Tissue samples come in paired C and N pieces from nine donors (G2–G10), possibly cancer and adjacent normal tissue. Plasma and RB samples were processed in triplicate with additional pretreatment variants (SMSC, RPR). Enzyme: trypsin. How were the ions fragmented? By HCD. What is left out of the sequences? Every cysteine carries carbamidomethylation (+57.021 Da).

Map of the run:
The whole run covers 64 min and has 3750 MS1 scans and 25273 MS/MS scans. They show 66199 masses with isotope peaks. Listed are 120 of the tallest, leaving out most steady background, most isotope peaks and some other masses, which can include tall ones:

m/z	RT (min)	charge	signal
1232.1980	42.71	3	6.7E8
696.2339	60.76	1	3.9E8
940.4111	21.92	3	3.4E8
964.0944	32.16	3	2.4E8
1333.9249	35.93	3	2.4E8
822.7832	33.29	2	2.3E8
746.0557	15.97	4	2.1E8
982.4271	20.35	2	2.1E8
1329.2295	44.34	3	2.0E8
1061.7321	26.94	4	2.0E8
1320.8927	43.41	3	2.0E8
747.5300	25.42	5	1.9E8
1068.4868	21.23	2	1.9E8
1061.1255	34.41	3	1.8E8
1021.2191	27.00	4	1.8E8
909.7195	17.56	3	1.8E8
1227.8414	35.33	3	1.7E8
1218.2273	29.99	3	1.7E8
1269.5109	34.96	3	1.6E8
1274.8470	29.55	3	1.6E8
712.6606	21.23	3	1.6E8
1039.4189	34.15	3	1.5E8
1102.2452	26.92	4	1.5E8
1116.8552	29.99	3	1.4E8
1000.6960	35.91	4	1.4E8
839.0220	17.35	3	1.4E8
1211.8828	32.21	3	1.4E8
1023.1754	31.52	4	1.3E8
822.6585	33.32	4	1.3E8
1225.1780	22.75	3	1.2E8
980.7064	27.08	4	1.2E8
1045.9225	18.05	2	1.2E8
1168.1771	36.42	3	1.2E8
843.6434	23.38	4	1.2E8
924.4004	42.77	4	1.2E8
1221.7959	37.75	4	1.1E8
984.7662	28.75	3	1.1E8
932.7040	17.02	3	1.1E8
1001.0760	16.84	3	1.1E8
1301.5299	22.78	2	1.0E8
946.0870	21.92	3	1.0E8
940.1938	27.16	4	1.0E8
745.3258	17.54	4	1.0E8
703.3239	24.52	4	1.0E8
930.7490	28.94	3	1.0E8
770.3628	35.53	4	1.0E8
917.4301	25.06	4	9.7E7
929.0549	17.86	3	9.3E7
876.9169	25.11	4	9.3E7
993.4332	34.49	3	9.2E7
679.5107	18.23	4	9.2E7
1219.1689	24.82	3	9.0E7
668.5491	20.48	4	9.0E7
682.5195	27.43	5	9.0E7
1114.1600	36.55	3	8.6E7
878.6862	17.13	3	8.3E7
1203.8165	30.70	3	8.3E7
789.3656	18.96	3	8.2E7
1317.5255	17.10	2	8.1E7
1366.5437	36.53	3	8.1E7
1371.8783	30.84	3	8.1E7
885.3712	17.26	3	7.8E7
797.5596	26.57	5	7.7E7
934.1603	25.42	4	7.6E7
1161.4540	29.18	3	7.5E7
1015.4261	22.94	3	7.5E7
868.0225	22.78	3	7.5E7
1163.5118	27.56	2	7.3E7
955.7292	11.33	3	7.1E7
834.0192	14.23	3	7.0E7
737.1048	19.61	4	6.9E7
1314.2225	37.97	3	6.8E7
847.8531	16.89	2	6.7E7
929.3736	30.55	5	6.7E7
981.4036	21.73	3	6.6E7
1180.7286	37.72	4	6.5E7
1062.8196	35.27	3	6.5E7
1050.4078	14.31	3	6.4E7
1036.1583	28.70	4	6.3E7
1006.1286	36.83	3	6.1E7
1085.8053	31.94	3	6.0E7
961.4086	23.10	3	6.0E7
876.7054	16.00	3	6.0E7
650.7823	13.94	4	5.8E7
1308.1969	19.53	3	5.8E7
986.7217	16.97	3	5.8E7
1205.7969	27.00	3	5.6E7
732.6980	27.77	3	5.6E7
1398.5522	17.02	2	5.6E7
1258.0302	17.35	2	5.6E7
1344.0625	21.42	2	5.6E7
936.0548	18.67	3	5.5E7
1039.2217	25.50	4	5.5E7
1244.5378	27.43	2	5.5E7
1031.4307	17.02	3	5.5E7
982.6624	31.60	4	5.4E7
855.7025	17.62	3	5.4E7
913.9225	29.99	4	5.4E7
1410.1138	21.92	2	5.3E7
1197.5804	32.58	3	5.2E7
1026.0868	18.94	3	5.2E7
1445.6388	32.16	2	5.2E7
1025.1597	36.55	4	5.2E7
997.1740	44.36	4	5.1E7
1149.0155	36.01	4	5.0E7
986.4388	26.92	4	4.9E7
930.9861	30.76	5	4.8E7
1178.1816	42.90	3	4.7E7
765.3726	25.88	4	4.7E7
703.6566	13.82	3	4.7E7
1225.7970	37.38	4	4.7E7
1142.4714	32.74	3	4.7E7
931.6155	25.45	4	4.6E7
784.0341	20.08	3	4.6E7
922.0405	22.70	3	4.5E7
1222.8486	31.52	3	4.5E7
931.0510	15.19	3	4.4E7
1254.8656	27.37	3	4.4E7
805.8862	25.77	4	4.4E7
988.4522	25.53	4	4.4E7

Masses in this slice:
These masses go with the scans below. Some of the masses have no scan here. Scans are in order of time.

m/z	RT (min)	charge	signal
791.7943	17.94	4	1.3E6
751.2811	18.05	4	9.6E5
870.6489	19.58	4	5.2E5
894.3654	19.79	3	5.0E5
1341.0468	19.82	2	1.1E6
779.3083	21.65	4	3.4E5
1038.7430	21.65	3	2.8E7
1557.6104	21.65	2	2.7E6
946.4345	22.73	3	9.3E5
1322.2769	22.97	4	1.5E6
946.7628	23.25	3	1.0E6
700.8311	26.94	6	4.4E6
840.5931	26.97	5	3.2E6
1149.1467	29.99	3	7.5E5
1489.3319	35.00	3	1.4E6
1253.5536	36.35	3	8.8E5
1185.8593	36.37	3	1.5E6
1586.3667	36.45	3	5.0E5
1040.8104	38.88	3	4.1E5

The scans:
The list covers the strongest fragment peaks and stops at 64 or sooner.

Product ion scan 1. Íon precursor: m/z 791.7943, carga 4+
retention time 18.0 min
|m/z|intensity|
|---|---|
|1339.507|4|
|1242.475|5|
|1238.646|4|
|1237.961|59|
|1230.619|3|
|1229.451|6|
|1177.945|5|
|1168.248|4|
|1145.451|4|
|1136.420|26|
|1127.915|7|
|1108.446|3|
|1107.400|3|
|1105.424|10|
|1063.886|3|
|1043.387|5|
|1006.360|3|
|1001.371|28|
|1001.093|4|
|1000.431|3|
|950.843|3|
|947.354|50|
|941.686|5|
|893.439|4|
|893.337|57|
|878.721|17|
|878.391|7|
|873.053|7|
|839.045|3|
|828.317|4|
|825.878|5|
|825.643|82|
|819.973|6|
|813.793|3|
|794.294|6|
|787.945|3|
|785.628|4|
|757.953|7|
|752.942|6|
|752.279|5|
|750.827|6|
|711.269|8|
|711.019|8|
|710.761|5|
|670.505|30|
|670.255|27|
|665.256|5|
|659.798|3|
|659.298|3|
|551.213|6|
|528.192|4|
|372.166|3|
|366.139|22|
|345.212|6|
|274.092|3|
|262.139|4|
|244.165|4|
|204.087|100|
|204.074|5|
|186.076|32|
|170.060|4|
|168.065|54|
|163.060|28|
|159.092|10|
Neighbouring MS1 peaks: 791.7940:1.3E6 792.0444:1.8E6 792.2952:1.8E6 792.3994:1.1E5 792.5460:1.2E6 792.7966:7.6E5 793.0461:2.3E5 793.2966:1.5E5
Interpretation: WGQN[Glycan:HexNAc2Hex3]CSCHHGGYYNCEDK (probable, 90%)
Ion assignments: 204.09: HexNAc, 825.64: Y1^3, 1237.96: Y1^2, 893.34: Y2^3, 168.07: HexNAc-2H2O, 947.35: Y3^3, 186.08: HexNAc-H2O, 670.51: Y2^4 M+1, 1001.37: Y4^3, 670.26: Y2^4, 1136.42: Y0^2, 366.14: HexHexNAc, 1105.42: y9, 159.09: imm. W, 757.95: Y0^3, 551.21: y4, 1242.48: y10, 1043.39: y17^2, 665.26: y5, 710.76: Y3^4, 262.14: y2, 528.19: Hex2HexNAc, 828.32: y6, 1339.51: Y2^2, 950.84: y15^2, 372.17: b3, 1006.36: y16-NH3^2

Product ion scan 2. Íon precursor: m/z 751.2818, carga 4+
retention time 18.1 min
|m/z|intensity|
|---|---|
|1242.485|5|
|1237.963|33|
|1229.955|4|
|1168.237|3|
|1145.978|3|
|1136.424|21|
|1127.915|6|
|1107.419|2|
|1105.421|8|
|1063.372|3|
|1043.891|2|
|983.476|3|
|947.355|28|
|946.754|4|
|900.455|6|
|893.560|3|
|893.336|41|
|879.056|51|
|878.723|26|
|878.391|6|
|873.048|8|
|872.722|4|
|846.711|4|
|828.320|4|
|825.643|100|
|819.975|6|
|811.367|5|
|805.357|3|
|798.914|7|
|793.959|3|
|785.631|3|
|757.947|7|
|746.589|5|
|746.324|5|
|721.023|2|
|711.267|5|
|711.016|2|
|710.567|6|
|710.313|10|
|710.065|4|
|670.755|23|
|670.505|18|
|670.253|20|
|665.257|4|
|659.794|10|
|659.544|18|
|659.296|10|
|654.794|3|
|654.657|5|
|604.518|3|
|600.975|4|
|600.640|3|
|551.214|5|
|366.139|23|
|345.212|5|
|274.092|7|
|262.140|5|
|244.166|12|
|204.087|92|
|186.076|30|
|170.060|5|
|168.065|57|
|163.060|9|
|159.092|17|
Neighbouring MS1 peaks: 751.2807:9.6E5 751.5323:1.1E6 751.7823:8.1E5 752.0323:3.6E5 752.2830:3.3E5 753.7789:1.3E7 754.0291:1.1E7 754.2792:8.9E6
Interpretation: WGQN[Glycan:HexNAc2Hex2]CSCHHGGYYNCEDK (probable, 90%)
Ion assignments: 825.64: Y1^3, 204.09: HexNAc, 168.07: HexNAc-2H2O, 893.34: Y2^3, 1237.96: Y1^2, 186.08: HexNAc-H2O, 947.36: Y3^3, 366.14: HexHexNAc, 670.76: Y2^4 M+2, 1136.42: Y0^2, 670.25: Y2^4, 670.51: Y2^4 M+1, 159.09: imm. W, 1105.42: y9, 757.95: Y0^3, 551.21: y4, 1242.49: y10, 262.14: y2, 828.32: y6, 665.26: y5, 1063.37: b17^2

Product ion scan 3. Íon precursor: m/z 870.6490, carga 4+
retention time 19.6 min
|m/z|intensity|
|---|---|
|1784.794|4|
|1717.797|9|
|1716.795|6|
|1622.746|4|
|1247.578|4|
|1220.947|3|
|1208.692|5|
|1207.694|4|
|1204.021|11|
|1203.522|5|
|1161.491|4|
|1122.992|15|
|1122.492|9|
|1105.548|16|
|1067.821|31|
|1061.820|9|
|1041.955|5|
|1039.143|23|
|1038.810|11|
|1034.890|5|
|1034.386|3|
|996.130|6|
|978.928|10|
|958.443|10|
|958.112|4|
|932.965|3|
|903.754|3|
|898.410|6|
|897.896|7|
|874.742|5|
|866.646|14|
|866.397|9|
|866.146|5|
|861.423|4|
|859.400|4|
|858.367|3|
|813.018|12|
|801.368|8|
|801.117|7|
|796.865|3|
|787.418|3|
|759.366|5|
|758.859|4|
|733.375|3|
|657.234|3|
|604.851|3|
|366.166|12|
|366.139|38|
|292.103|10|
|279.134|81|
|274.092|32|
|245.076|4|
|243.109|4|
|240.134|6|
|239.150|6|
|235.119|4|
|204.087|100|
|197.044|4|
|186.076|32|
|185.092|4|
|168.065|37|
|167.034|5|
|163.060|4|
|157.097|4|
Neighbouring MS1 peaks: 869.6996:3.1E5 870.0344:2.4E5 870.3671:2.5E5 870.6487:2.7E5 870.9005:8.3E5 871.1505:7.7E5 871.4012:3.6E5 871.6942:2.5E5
Interpretation: KQPHGGQQKPSYGSGYQSHQGQQQSYNQSPY (probable, 90%)
Ion assignments: 279.13: y2, 1067.82: b29^3, 1039.14: b28^3 M+1, 866.65: precursor-NH3^4 M+1, 366.17: y3, 1038.81: b28^3, 958.44: b18^2, 866.40: precursor-NH3^4, 239.15: b2-H2O, 240.13: b2-NH3, 996.13: b27^3, 874.74: b24^3, 866.15: precursor-H2O^4, 243.11: int(GGQ), 958.11: b26^3, 1247.58: b23^2, 861.42: b8, 733.38: b7, 858.37: y7, 903.75: b25^3

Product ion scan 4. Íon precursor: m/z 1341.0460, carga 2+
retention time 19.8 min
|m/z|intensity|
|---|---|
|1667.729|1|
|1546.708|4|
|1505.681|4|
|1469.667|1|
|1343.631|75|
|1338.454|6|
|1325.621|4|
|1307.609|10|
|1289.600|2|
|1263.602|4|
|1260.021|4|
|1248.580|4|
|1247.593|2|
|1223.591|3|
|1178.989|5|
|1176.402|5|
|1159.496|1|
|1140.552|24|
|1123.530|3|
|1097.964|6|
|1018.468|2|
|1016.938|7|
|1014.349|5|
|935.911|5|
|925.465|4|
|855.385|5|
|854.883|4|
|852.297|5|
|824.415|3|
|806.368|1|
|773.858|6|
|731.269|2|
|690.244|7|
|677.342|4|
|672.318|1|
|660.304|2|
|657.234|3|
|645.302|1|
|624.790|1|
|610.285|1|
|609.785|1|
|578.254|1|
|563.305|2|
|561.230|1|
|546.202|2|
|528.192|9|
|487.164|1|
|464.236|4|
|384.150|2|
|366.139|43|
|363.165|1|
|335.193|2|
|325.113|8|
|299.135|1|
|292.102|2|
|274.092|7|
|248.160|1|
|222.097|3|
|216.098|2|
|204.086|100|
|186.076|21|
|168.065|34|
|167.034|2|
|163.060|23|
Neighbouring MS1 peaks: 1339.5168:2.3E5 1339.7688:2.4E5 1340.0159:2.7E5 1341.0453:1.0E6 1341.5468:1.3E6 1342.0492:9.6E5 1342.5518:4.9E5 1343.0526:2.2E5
Interpretation: NTTFNVESTK with an N-glycan of about 1541 Da, composition not settled (probable, 90%)
Ion assignments: 204.09: HexNAc, 1343.63: Y1, 366.14: HexHexNAc, 168.07: HexNAc-2H2O, 1140.55: Y0, 186.08: HexNAc-H2O, 528.19: Hex2HexNAc, 1016.94: Y5^2, 773.86: Y2^2, 935.91: Y4^2, 855.39: Y3^2 M+1, 854.88: Y3^2, 1546.71: Y2, 464.24: y4, 677.34: y6, 925.47: y8, 824.42: y7, 563.31: y5, 335.19: y3, 660.30: b6-NH3, 216.10: b2, 299.14: b3-H2O, 672.32: Y1^2, 578.25: b5, 363.17: int(TFN), 248.16: y2, 561.23: b5-NH3, 806.37: b7

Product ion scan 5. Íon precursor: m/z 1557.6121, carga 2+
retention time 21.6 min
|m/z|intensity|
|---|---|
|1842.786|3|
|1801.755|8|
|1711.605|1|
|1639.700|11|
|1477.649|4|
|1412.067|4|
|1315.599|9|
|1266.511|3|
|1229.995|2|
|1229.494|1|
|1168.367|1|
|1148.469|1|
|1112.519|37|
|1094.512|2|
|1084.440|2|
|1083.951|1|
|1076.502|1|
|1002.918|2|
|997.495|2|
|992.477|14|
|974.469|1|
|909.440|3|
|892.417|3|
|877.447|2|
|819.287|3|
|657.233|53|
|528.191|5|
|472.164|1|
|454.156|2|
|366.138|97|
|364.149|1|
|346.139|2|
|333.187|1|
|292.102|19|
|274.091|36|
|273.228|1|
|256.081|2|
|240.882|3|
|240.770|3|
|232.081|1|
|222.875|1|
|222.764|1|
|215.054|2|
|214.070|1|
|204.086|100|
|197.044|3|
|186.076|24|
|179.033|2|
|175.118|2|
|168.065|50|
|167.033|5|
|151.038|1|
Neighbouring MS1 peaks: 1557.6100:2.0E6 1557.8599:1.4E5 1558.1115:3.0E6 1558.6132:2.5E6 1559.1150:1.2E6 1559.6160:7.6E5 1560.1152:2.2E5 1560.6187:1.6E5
Interpretation: DTFVN[Glycan:HexNAc4Hex5NeuAc2]ASR (probable, 90%)
Ion assignments: 204.09: HexNAc, 366.14: HexHexNAc, 657.23: HexHexNAcNeuAc, 168.07: HexNAc-2H2O, 1112.52: Y1, 274.09: NeuAc-H2O, 186.08: HexNAc-H2O, 292.10: NeuAc, 1639.70: Y4, 1315.60: Y2, 1801.76: Y5, 528.19: Hex2HexNAc, 1477.65: Y3, 909.44: Y0, 175.12: y1, 346.14: b3-H2O, 364.15: b3, 333.19: y3

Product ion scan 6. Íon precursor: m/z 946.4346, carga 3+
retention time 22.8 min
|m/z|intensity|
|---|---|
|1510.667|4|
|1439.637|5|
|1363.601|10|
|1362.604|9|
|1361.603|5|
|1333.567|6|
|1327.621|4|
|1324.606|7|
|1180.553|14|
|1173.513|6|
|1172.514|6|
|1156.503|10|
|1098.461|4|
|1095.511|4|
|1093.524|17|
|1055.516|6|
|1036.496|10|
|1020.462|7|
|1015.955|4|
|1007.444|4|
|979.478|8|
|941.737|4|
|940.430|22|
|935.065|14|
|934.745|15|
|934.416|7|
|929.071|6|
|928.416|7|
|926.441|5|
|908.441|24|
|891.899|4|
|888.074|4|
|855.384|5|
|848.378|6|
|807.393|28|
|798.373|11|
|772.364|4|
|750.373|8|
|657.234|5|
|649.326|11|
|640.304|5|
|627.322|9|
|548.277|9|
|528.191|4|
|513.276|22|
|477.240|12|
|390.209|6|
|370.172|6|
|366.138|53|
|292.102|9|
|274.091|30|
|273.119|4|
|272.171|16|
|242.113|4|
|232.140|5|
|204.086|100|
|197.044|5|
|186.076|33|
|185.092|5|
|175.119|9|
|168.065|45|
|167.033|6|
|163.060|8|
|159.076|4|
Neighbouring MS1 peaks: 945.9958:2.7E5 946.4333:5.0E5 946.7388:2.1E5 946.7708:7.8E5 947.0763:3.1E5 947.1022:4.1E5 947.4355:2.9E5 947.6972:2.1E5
Interpretation: SAPSGQNGVGSLSGQADGSSGGATGTTASGTGR (secure, 99%)
Ion assignments: 807.39: y9, 908.44: y10, 940.43: precursor-H2O^3, 1093.52: y13, 1180.55: y14, 477.24: y5, 798.37: b9, 649.33: y7, 1036.50: y12, 175.12: y1, 548.28: y6, 750.37: y8, 979.48: y11, 1020.46: y24^2, 1324.61: y16, 370.17: int(PSGQ), 390.21: y4, 848.38: y20^2, 1055.52: b12, 1439.64: y17, 232.14: y2, 891.90: y21^2, 159.08: b2, 1327.62: b15, 242.11: int(PSG), 1510.67: y18, 273.12: int(SGQ)

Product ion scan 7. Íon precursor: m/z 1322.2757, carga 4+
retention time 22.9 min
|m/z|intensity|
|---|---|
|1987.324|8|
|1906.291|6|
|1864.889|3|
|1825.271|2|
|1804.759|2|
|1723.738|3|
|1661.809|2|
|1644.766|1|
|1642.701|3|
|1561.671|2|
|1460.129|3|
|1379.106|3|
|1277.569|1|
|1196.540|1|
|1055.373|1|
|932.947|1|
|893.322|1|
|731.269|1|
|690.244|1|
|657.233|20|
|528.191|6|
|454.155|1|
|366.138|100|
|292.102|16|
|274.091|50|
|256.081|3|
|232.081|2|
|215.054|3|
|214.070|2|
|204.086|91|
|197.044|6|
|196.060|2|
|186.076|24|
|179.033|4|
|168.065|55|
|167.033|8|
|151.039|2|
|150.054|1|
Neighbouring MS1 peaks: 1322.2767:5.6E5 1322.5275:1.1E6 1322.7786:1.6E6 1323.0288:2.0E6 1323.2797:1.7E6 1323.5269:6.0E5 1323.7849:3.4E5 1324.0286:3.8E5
Interpretation: unidentified

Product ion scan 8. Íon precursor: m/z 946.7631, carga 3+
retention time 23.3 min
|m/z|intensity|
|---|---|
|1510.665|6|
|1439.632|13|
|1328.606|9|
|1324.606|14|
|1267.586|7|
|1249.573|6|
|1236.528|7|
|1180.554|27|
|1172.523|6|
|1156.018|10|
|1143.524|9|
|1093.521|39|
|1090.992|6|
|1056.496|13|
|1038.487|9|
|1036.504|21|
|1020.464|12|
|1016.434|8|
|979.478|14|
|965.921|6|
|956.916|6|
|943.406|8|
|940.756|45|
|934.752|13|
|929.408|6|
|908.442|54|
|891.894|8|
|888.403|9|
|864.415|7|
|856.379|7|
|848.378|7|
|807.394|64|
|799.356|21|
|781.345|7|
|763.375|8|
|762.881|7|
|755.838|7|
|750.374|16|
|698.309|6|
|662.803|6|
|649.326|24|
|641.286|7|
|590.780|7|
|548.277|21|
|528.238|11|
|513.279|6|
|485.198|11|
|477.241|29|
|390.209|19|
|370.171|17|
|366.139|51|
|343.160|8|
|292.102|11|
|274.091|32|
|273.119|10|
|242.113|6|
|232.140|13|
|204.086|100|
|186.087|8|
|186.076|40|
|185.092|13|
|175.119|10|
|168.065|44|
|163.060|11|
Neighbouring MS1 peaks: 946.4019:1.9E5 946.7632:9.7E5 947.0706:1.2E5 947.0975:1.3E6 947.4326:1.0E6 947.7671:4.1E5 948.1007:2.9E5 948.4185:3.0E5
Against scan 6, the neutral mass is about 0.99 Da heavier. The peaks in common include that scan's y13, y14, y16, y17, y18, y20^2, y21^2 and y24^2. Moved by the same mass: that scan's b9 to 799.36, b12 to 1056.50, b15 to 1328.61.
Interpretation: SAPSGQN[Deamidated]GVGSLSGQADGSSGGATGTTASGTGR (probable, 95%)
Ion assignments: 807.39: y9, 908.44: y10, 940.76: precursor-H2O^3, 1093.52: y13, 477.24: y5, 1180.55: y14, 649.33: y7, 799.36: b9, 1036.50: y12, 548.28: y6, 390.21: y4, 370.17: int(PSGQ), 750.37: y8, 979.48: y11, 1324.61: y16, 1056.50: b12, 232.14: y2, 185.09: int(PS), 1439.63: y17, 1020.46: y24^2, 485.20: int(PSGQN[Deamidated]), 528.24: b6, 1156.02: y27^2, 175.12: y1, 273.12: int(SGQ), 1143.52: b13, 1328.61: b15, 1038.49: b12-H2O, 891.89: y21^2, 943.41: b11, 186.09: int(GQ), 343.16: b4, 848.38: y20^2, 781.35: b9-H2O, 755.84: y18^2, 1267.59: y15, 590.78: y14^2, 856.38: b10, 662.80: y16^2, 1510.67: y18, 242.11: int(PSG), 1249.57: y15-H2O

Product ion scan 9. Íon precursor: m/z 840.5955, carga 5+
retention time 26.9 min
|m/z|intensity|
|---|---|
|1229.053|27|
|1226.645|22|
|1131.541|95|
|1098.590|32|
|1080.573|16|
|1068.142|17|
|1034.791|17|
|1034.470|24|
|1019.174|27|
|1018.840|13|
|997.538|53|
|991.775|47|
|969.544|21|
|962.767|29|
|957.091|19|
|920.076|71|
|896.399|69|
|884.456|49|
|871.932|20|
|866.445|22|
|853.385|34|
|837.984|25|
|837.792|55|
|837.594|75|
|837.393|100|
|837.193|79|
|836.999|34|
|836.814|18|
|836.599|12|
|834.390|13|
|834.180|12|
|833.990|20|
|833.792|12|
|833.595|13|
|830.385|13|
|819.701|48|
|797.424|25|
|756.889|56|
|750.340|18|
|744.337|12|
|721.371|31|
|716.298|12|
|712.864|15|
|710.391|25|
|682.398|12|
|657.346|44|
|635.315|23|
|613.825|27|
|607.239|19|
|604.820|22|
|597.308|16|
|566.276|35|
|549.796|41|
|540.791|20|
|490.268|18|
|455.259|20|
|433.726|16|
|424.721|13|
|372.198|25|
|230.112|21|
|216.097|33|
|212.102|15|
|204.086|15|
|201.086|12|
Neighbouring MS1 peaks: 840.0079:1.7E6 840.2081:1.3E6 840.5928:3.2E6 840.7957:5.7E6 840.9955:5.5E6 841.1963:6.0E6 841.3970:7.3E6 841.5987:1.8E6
Interpretation: NTRPQISSLTQSQAETPSGDMHQHEGHIPNAVDSCLQK (probable, 90%)
Ion assignments: 837.39: precursor-NH3^5 M+1, 1131.54: y10, 837.19: precursor-NH3^5, 837.59: precursor-NH3^5 M+2, 920.08: y25^3, 896.40: y24^3, 756.89: b14^2, 837.79: precursor-NH3^5 M+3, 997.54: b9, 884.46: b8, 819.70: y22^3, 991.78: y27^3, 657.35: b12^2, 549.80: b10^2, 566.28: y10^2, 853.39: y23^3, 837.00: precursor-H2O^5, 216.10: b2, 1098.59: b10, 721.37: b13^2, 962.77: y26^3, 1229.05: y22^2, 613.83: b11^2, 372.20: b3, 797.42: b7, 710.39: b6, 635.32: y5, 604.82: b11-H2O^2, 866.45: b8-H2O, 1226.65: b11, 230.11: int(TQ), 969.54: a9, 540.79: b10-H2O^2, 871.93: b16^2, 490.27: b9-H2O^2, 750.34: y6, 1068.14: y29^3, 433.73: b8-H2O^2, 597.31: b5, 1080.57: b10-H2O, 212.10: int(PN), 712.86: b13-NH3^2, 682.40: a6, 201.09: int(AE)

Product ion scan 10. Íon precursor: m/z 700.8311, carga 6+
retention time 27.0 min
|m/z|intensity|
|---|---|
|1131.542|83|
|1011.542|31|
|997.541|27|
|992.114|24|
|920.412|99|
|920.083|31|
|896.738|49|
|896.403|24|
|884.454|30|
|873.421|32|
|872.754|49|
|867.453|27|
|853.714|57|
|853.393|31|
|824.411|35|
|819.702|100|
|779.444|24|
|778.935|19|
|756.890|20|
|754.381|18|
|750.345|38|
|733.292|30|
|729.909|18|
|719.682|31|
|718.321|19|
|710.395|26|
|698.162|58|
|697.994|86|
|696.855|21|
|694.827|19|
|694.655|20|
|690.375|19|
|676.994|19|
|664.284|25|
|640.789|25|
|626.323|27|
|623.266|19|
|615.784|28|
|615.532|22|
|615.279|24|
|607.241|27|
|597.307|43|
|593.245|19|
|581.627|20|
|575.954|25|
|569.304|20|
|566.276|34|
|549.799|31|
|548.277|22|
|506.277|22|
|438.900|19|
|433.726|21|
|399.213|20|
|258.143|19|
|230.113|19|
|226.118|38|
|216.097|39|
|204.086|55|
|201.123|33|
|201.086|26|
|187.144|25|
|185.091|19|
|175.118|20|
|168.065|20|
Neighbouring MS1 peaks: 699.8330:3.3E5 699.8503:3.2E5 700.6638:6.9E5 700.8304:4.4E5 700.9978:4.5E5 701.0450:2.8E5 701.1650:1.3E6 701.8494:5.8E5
Interpretation: NTRPQISSLTQSQAETPSGDMHQ[Deamidated]HEGHIPNAVDSCLQK (uncertain, 40%); NTRPQISSLTQSQAETPSGDMHQHEGHIPNAVDSCLQK isolated at M+1 (outside chance, 25%); NTRPQISSLTQSQ[Deamidated]AETPSGDMHQHEGHIPNAVDSCLQK (outside chance, 5%); NTRPQISSLTQ[Deamidated]SQAETPSGDMHQHEGHIPNAVDSCLQK (outside chance, 5%); another sequence or form (outside chance, 25%)
Ion assignments (top candidate): 920.41: y25^3, 697.99: precursor-NH3^6, 1131.54: y10, 698.16: precursor-NH3^6 M+1, 853.71: y23^3, 896.74: y24^3, 597.31: b5, 216.10: b2, 750.35: y6, 566.28: y10^2, 549.80: b10^2, 884.45: b8, 997.54: b9, 710.40: b6, 992.11: y27^3, 548.28: y4, 433.73: b8-H2O^2, 399.21: b7^2, 756.89: b14^2, 258.14: y2-NH3

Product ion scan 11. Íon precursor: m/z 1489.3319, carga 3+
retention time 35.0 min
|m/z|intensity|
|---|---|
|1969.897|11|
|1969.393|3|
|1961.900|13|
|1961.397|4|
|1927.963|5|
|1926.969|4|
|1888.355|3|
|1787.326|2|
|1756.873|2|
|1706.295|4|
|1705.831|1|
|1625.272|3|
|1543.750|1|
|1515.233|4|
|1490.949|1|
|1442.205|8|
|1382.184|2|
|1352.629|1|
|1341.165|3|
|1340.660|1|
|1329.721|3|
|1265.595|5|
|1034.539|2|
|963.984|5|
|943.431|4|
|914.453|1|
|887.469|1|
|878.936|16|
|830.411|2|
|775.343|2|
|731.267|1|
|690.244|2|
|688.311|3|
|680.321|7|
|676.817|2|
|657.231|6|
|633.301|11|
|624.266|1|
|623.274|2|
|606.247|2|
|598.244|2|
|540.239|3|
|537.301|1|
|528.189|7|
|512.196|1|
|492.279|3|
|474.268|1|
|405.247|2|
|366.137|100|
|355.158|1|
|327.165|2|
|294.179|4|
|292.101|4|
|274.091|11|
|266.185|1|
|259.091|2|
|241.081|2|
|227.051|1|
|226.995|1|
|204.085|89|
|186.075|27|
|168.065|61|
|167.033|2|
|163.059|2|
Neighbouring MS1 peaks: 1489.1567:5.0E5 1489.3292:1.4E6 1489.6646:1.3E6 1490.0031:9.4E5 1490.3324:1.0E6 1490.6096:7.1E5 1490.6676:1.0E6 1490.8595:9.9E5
Interpretation: unknown

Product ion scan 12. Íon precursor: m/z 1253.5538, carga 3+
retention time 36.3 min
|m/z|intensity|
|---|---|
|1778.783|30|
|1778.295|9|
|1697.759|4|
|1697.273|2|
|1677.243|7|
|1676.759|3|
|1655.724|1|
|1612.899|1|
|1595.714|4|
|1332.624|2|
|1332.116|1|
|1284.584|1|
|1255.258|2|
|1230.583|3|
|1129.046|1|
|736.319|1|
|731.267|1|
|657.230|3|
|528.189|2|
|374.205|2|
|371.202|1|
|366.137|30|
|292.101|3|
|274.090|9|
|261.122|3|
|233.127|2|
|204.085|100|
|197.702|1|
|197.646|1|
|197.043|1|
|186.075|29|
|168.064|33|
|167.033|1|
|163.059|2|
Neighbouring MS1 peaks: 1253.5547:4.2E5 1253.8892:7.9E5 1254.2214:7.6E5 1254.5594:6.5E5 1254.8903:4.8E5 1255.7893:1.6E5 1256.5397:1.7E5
Interpretation: none found

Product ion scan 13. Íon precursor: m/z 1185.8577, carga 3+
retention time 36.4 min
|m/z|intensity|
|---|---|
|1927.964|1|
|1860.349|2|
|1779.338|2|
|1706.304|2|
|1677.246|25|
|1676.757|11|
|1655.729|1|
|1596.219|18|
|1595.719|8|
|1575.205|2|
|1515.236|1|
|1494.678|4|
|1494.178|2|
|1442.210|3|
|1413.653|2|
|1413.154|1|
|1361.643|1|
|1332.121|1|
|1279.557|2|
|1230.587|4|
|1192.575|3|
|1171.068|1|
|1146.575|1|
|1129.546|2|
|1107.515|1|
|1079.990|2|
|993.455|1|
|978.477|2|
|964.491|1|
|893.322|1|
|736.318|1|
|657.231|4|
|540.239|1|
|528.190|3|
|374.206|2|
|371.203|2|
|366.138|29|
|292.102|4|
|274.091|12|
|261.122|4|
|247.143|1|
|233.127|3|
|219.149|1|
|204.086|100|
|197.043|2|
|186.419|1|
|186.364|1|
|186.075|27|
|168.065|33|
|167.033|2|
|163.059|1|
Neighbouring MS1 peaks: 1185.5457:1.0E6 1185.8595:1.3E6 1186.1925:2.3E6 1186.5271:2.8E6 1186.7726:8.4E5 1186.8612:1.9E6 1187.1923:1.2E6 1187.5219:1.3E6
Interpretation: VFPYISVMVNNGSLSYDHSK with an N-glycan of about 1298 Da, composition not settled (probable, 90%)
Ion assignments: 204.09: HexNAc, 168.07: HexNAc-2H2O, 366.14: HexHexNAc, 186.08: HexNAc-H2O, 1230.59: Y1^2, 1494.68: Y4^2 M+1, 261.12: int(PY), 233.13: int(PY-CO), 528.19: Hex2HexNAc, 1413.65: Y3^2 M+1, 1494.18: Y4^2, 374.21: int(PYI), 1575.21: Y5^2, 371.20: y3, 219.15: a2, 736.32: y6, 993.46: y9, 1332.12: Y2^2, 1107.52: y10, 247.14: b2, 1413.15: Y3^2

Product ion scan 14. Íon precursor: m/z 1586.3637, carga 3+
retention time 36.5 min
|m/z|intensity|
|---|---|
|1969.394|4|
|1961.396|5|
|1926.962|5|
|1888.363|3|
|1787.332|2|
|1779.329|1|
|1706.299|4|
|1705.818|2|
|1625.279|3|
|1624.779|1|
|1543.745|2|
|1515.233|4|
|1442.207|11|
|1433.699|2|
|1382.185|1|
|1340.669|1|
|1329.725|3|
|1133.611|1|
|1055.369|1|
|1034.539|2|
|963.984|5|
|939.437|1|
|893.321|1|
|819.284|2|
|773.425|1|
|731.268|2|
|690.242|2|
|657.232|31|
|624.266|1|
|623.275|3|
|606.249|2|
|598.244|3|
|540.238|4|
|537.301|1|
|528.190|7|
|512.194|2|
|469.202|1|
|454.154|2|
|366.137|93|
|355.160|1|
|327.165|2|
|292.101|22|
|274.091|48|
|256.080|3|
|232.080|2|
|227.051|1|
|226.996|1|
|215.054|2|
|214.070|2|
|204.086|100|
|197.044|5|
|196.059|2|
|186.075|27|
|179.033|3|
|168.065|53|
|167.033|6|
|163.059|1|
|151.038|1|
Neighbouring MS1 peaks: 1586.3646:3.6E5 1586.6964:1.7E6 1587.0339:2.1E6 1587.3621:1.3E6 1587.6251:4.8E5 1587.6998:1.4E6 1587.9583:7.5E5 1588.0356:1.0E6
Interpretation: no reliable match

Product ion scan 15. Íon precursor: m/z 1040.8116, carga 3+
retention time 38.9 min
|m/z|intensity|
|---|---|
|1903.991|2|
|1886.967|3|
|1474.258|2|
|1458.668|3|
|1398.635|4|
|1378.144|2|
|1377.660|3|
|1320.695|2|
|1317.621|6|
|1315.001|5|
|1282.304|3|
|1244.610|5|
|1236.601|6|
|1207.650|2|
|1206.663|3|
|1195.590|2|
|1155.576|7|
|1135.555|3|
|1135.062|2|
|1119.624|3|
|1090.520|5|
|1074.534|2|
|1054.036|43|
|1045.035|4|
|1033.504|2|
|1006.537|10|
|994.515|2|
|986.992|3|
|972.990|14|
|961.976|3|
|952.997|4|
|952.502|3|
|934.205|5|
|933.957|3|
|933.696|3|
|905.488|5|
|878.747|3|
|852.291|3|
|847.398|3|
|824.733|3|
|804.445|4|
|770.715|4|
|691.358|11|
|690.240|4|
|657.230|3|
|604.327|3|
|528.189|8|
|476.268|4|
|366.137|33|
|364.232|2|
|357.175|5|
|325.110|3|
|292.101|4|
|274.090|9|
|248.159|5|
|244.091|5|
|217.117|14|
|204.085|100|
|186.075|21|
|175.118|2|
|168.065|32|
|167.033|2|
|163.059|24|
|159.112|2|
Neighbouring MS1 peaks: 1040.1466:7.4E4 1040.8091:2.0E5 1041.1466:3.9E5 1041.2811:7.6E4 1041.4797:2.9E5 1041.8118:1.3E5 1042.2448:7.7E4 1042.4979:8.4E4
Interpretation: QDILNNSLTTLSQDITK with an N-glycan of about 1216 Da, composition not settled (probable, 90%)
Ion assignments: 204.09: HexNAc, 1054.04: Y1^2, 366.14: HexHexNAc, 168.07: HexNAc-2H2O, 186.08: HexNAc-H2O, 691.36: y6, 1006.54: y9, 528.19: Hex2HexNAc, 1155.58: Y2^2, 1236.60: Y3^2, 1317.62: Y4^2, 905.49: y8, 357.18: b3, 248.16: y2, 244.09: b2, 953.00: Y0^2 M+1, 476.27: y4, 804.45: y7, 770.72: Y2^3, 824.73: Y3^3, 952.50: Y0^2, 878.75: Y4^3, 604.33: y5, 1119.62: y10, 1320.70: y12, 1903.99: Y0

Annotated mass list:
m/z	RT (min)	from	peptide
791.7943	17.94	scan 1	WGQN[Glycan:HexNAc2Hex3]CSCHHGGYYNCEDK
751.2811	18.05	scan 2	WGQN[Glycan:HexNAc2Hex2]CSCHHGGYYNCEDK
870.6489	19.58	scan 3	KQPHGGQQKPSYGSGYQSHQGQQQSYNQSPY
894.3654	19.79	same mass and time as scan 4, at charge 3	NTTFNVESTK with an N-glycan of about 1541 Da, composition not settled
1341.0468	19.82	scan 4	NTTFNVESTK, glycosylated (about 1541 Da of glycan, composition uncertain)
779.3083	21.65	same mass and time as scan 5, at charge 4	DTFVN[Glycan:HexNAc4Hex5NeuAc2]ASR
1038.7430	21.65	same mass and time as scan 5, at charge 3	DTFVN[Glycan:HexNAc4Hex5NeuAc2]ASR
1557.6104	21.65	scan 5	DTFVN[Glycan:HexNAc4Hex5NeuAc2]ASR
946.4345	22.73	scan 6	SAPSGQNGVGSLSGQADGSSGGATGTTASGTGR
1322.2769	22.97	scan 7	not assigned
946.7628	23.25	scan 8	SAPSGQN[Deamidated]GVGSLSGQADGSSGGATGTTASGTGR
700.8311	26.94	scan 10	NTRPQISSLTQSQAETPSGDMHQ[Deamidated]HEGHIPNAVDSCLQK (only a guess)
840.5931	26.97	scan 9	NTRPQISSLTQSQAETPSGDMHQHEGHIPNAVDSCLQK
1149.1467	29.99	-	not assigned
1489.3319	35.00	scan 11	not assigned
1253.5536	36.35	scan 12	not assigned
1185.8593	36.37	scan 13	VFPYISVMVNNGSLSYDHSK, glycosylated (about 1298 Da of glycan, composition uncertain)
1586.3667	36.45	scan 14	not assigned
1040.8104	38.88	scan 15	QDILNNSLTTLSQDITK with an N-glycan of about 1216 Da, composition not settled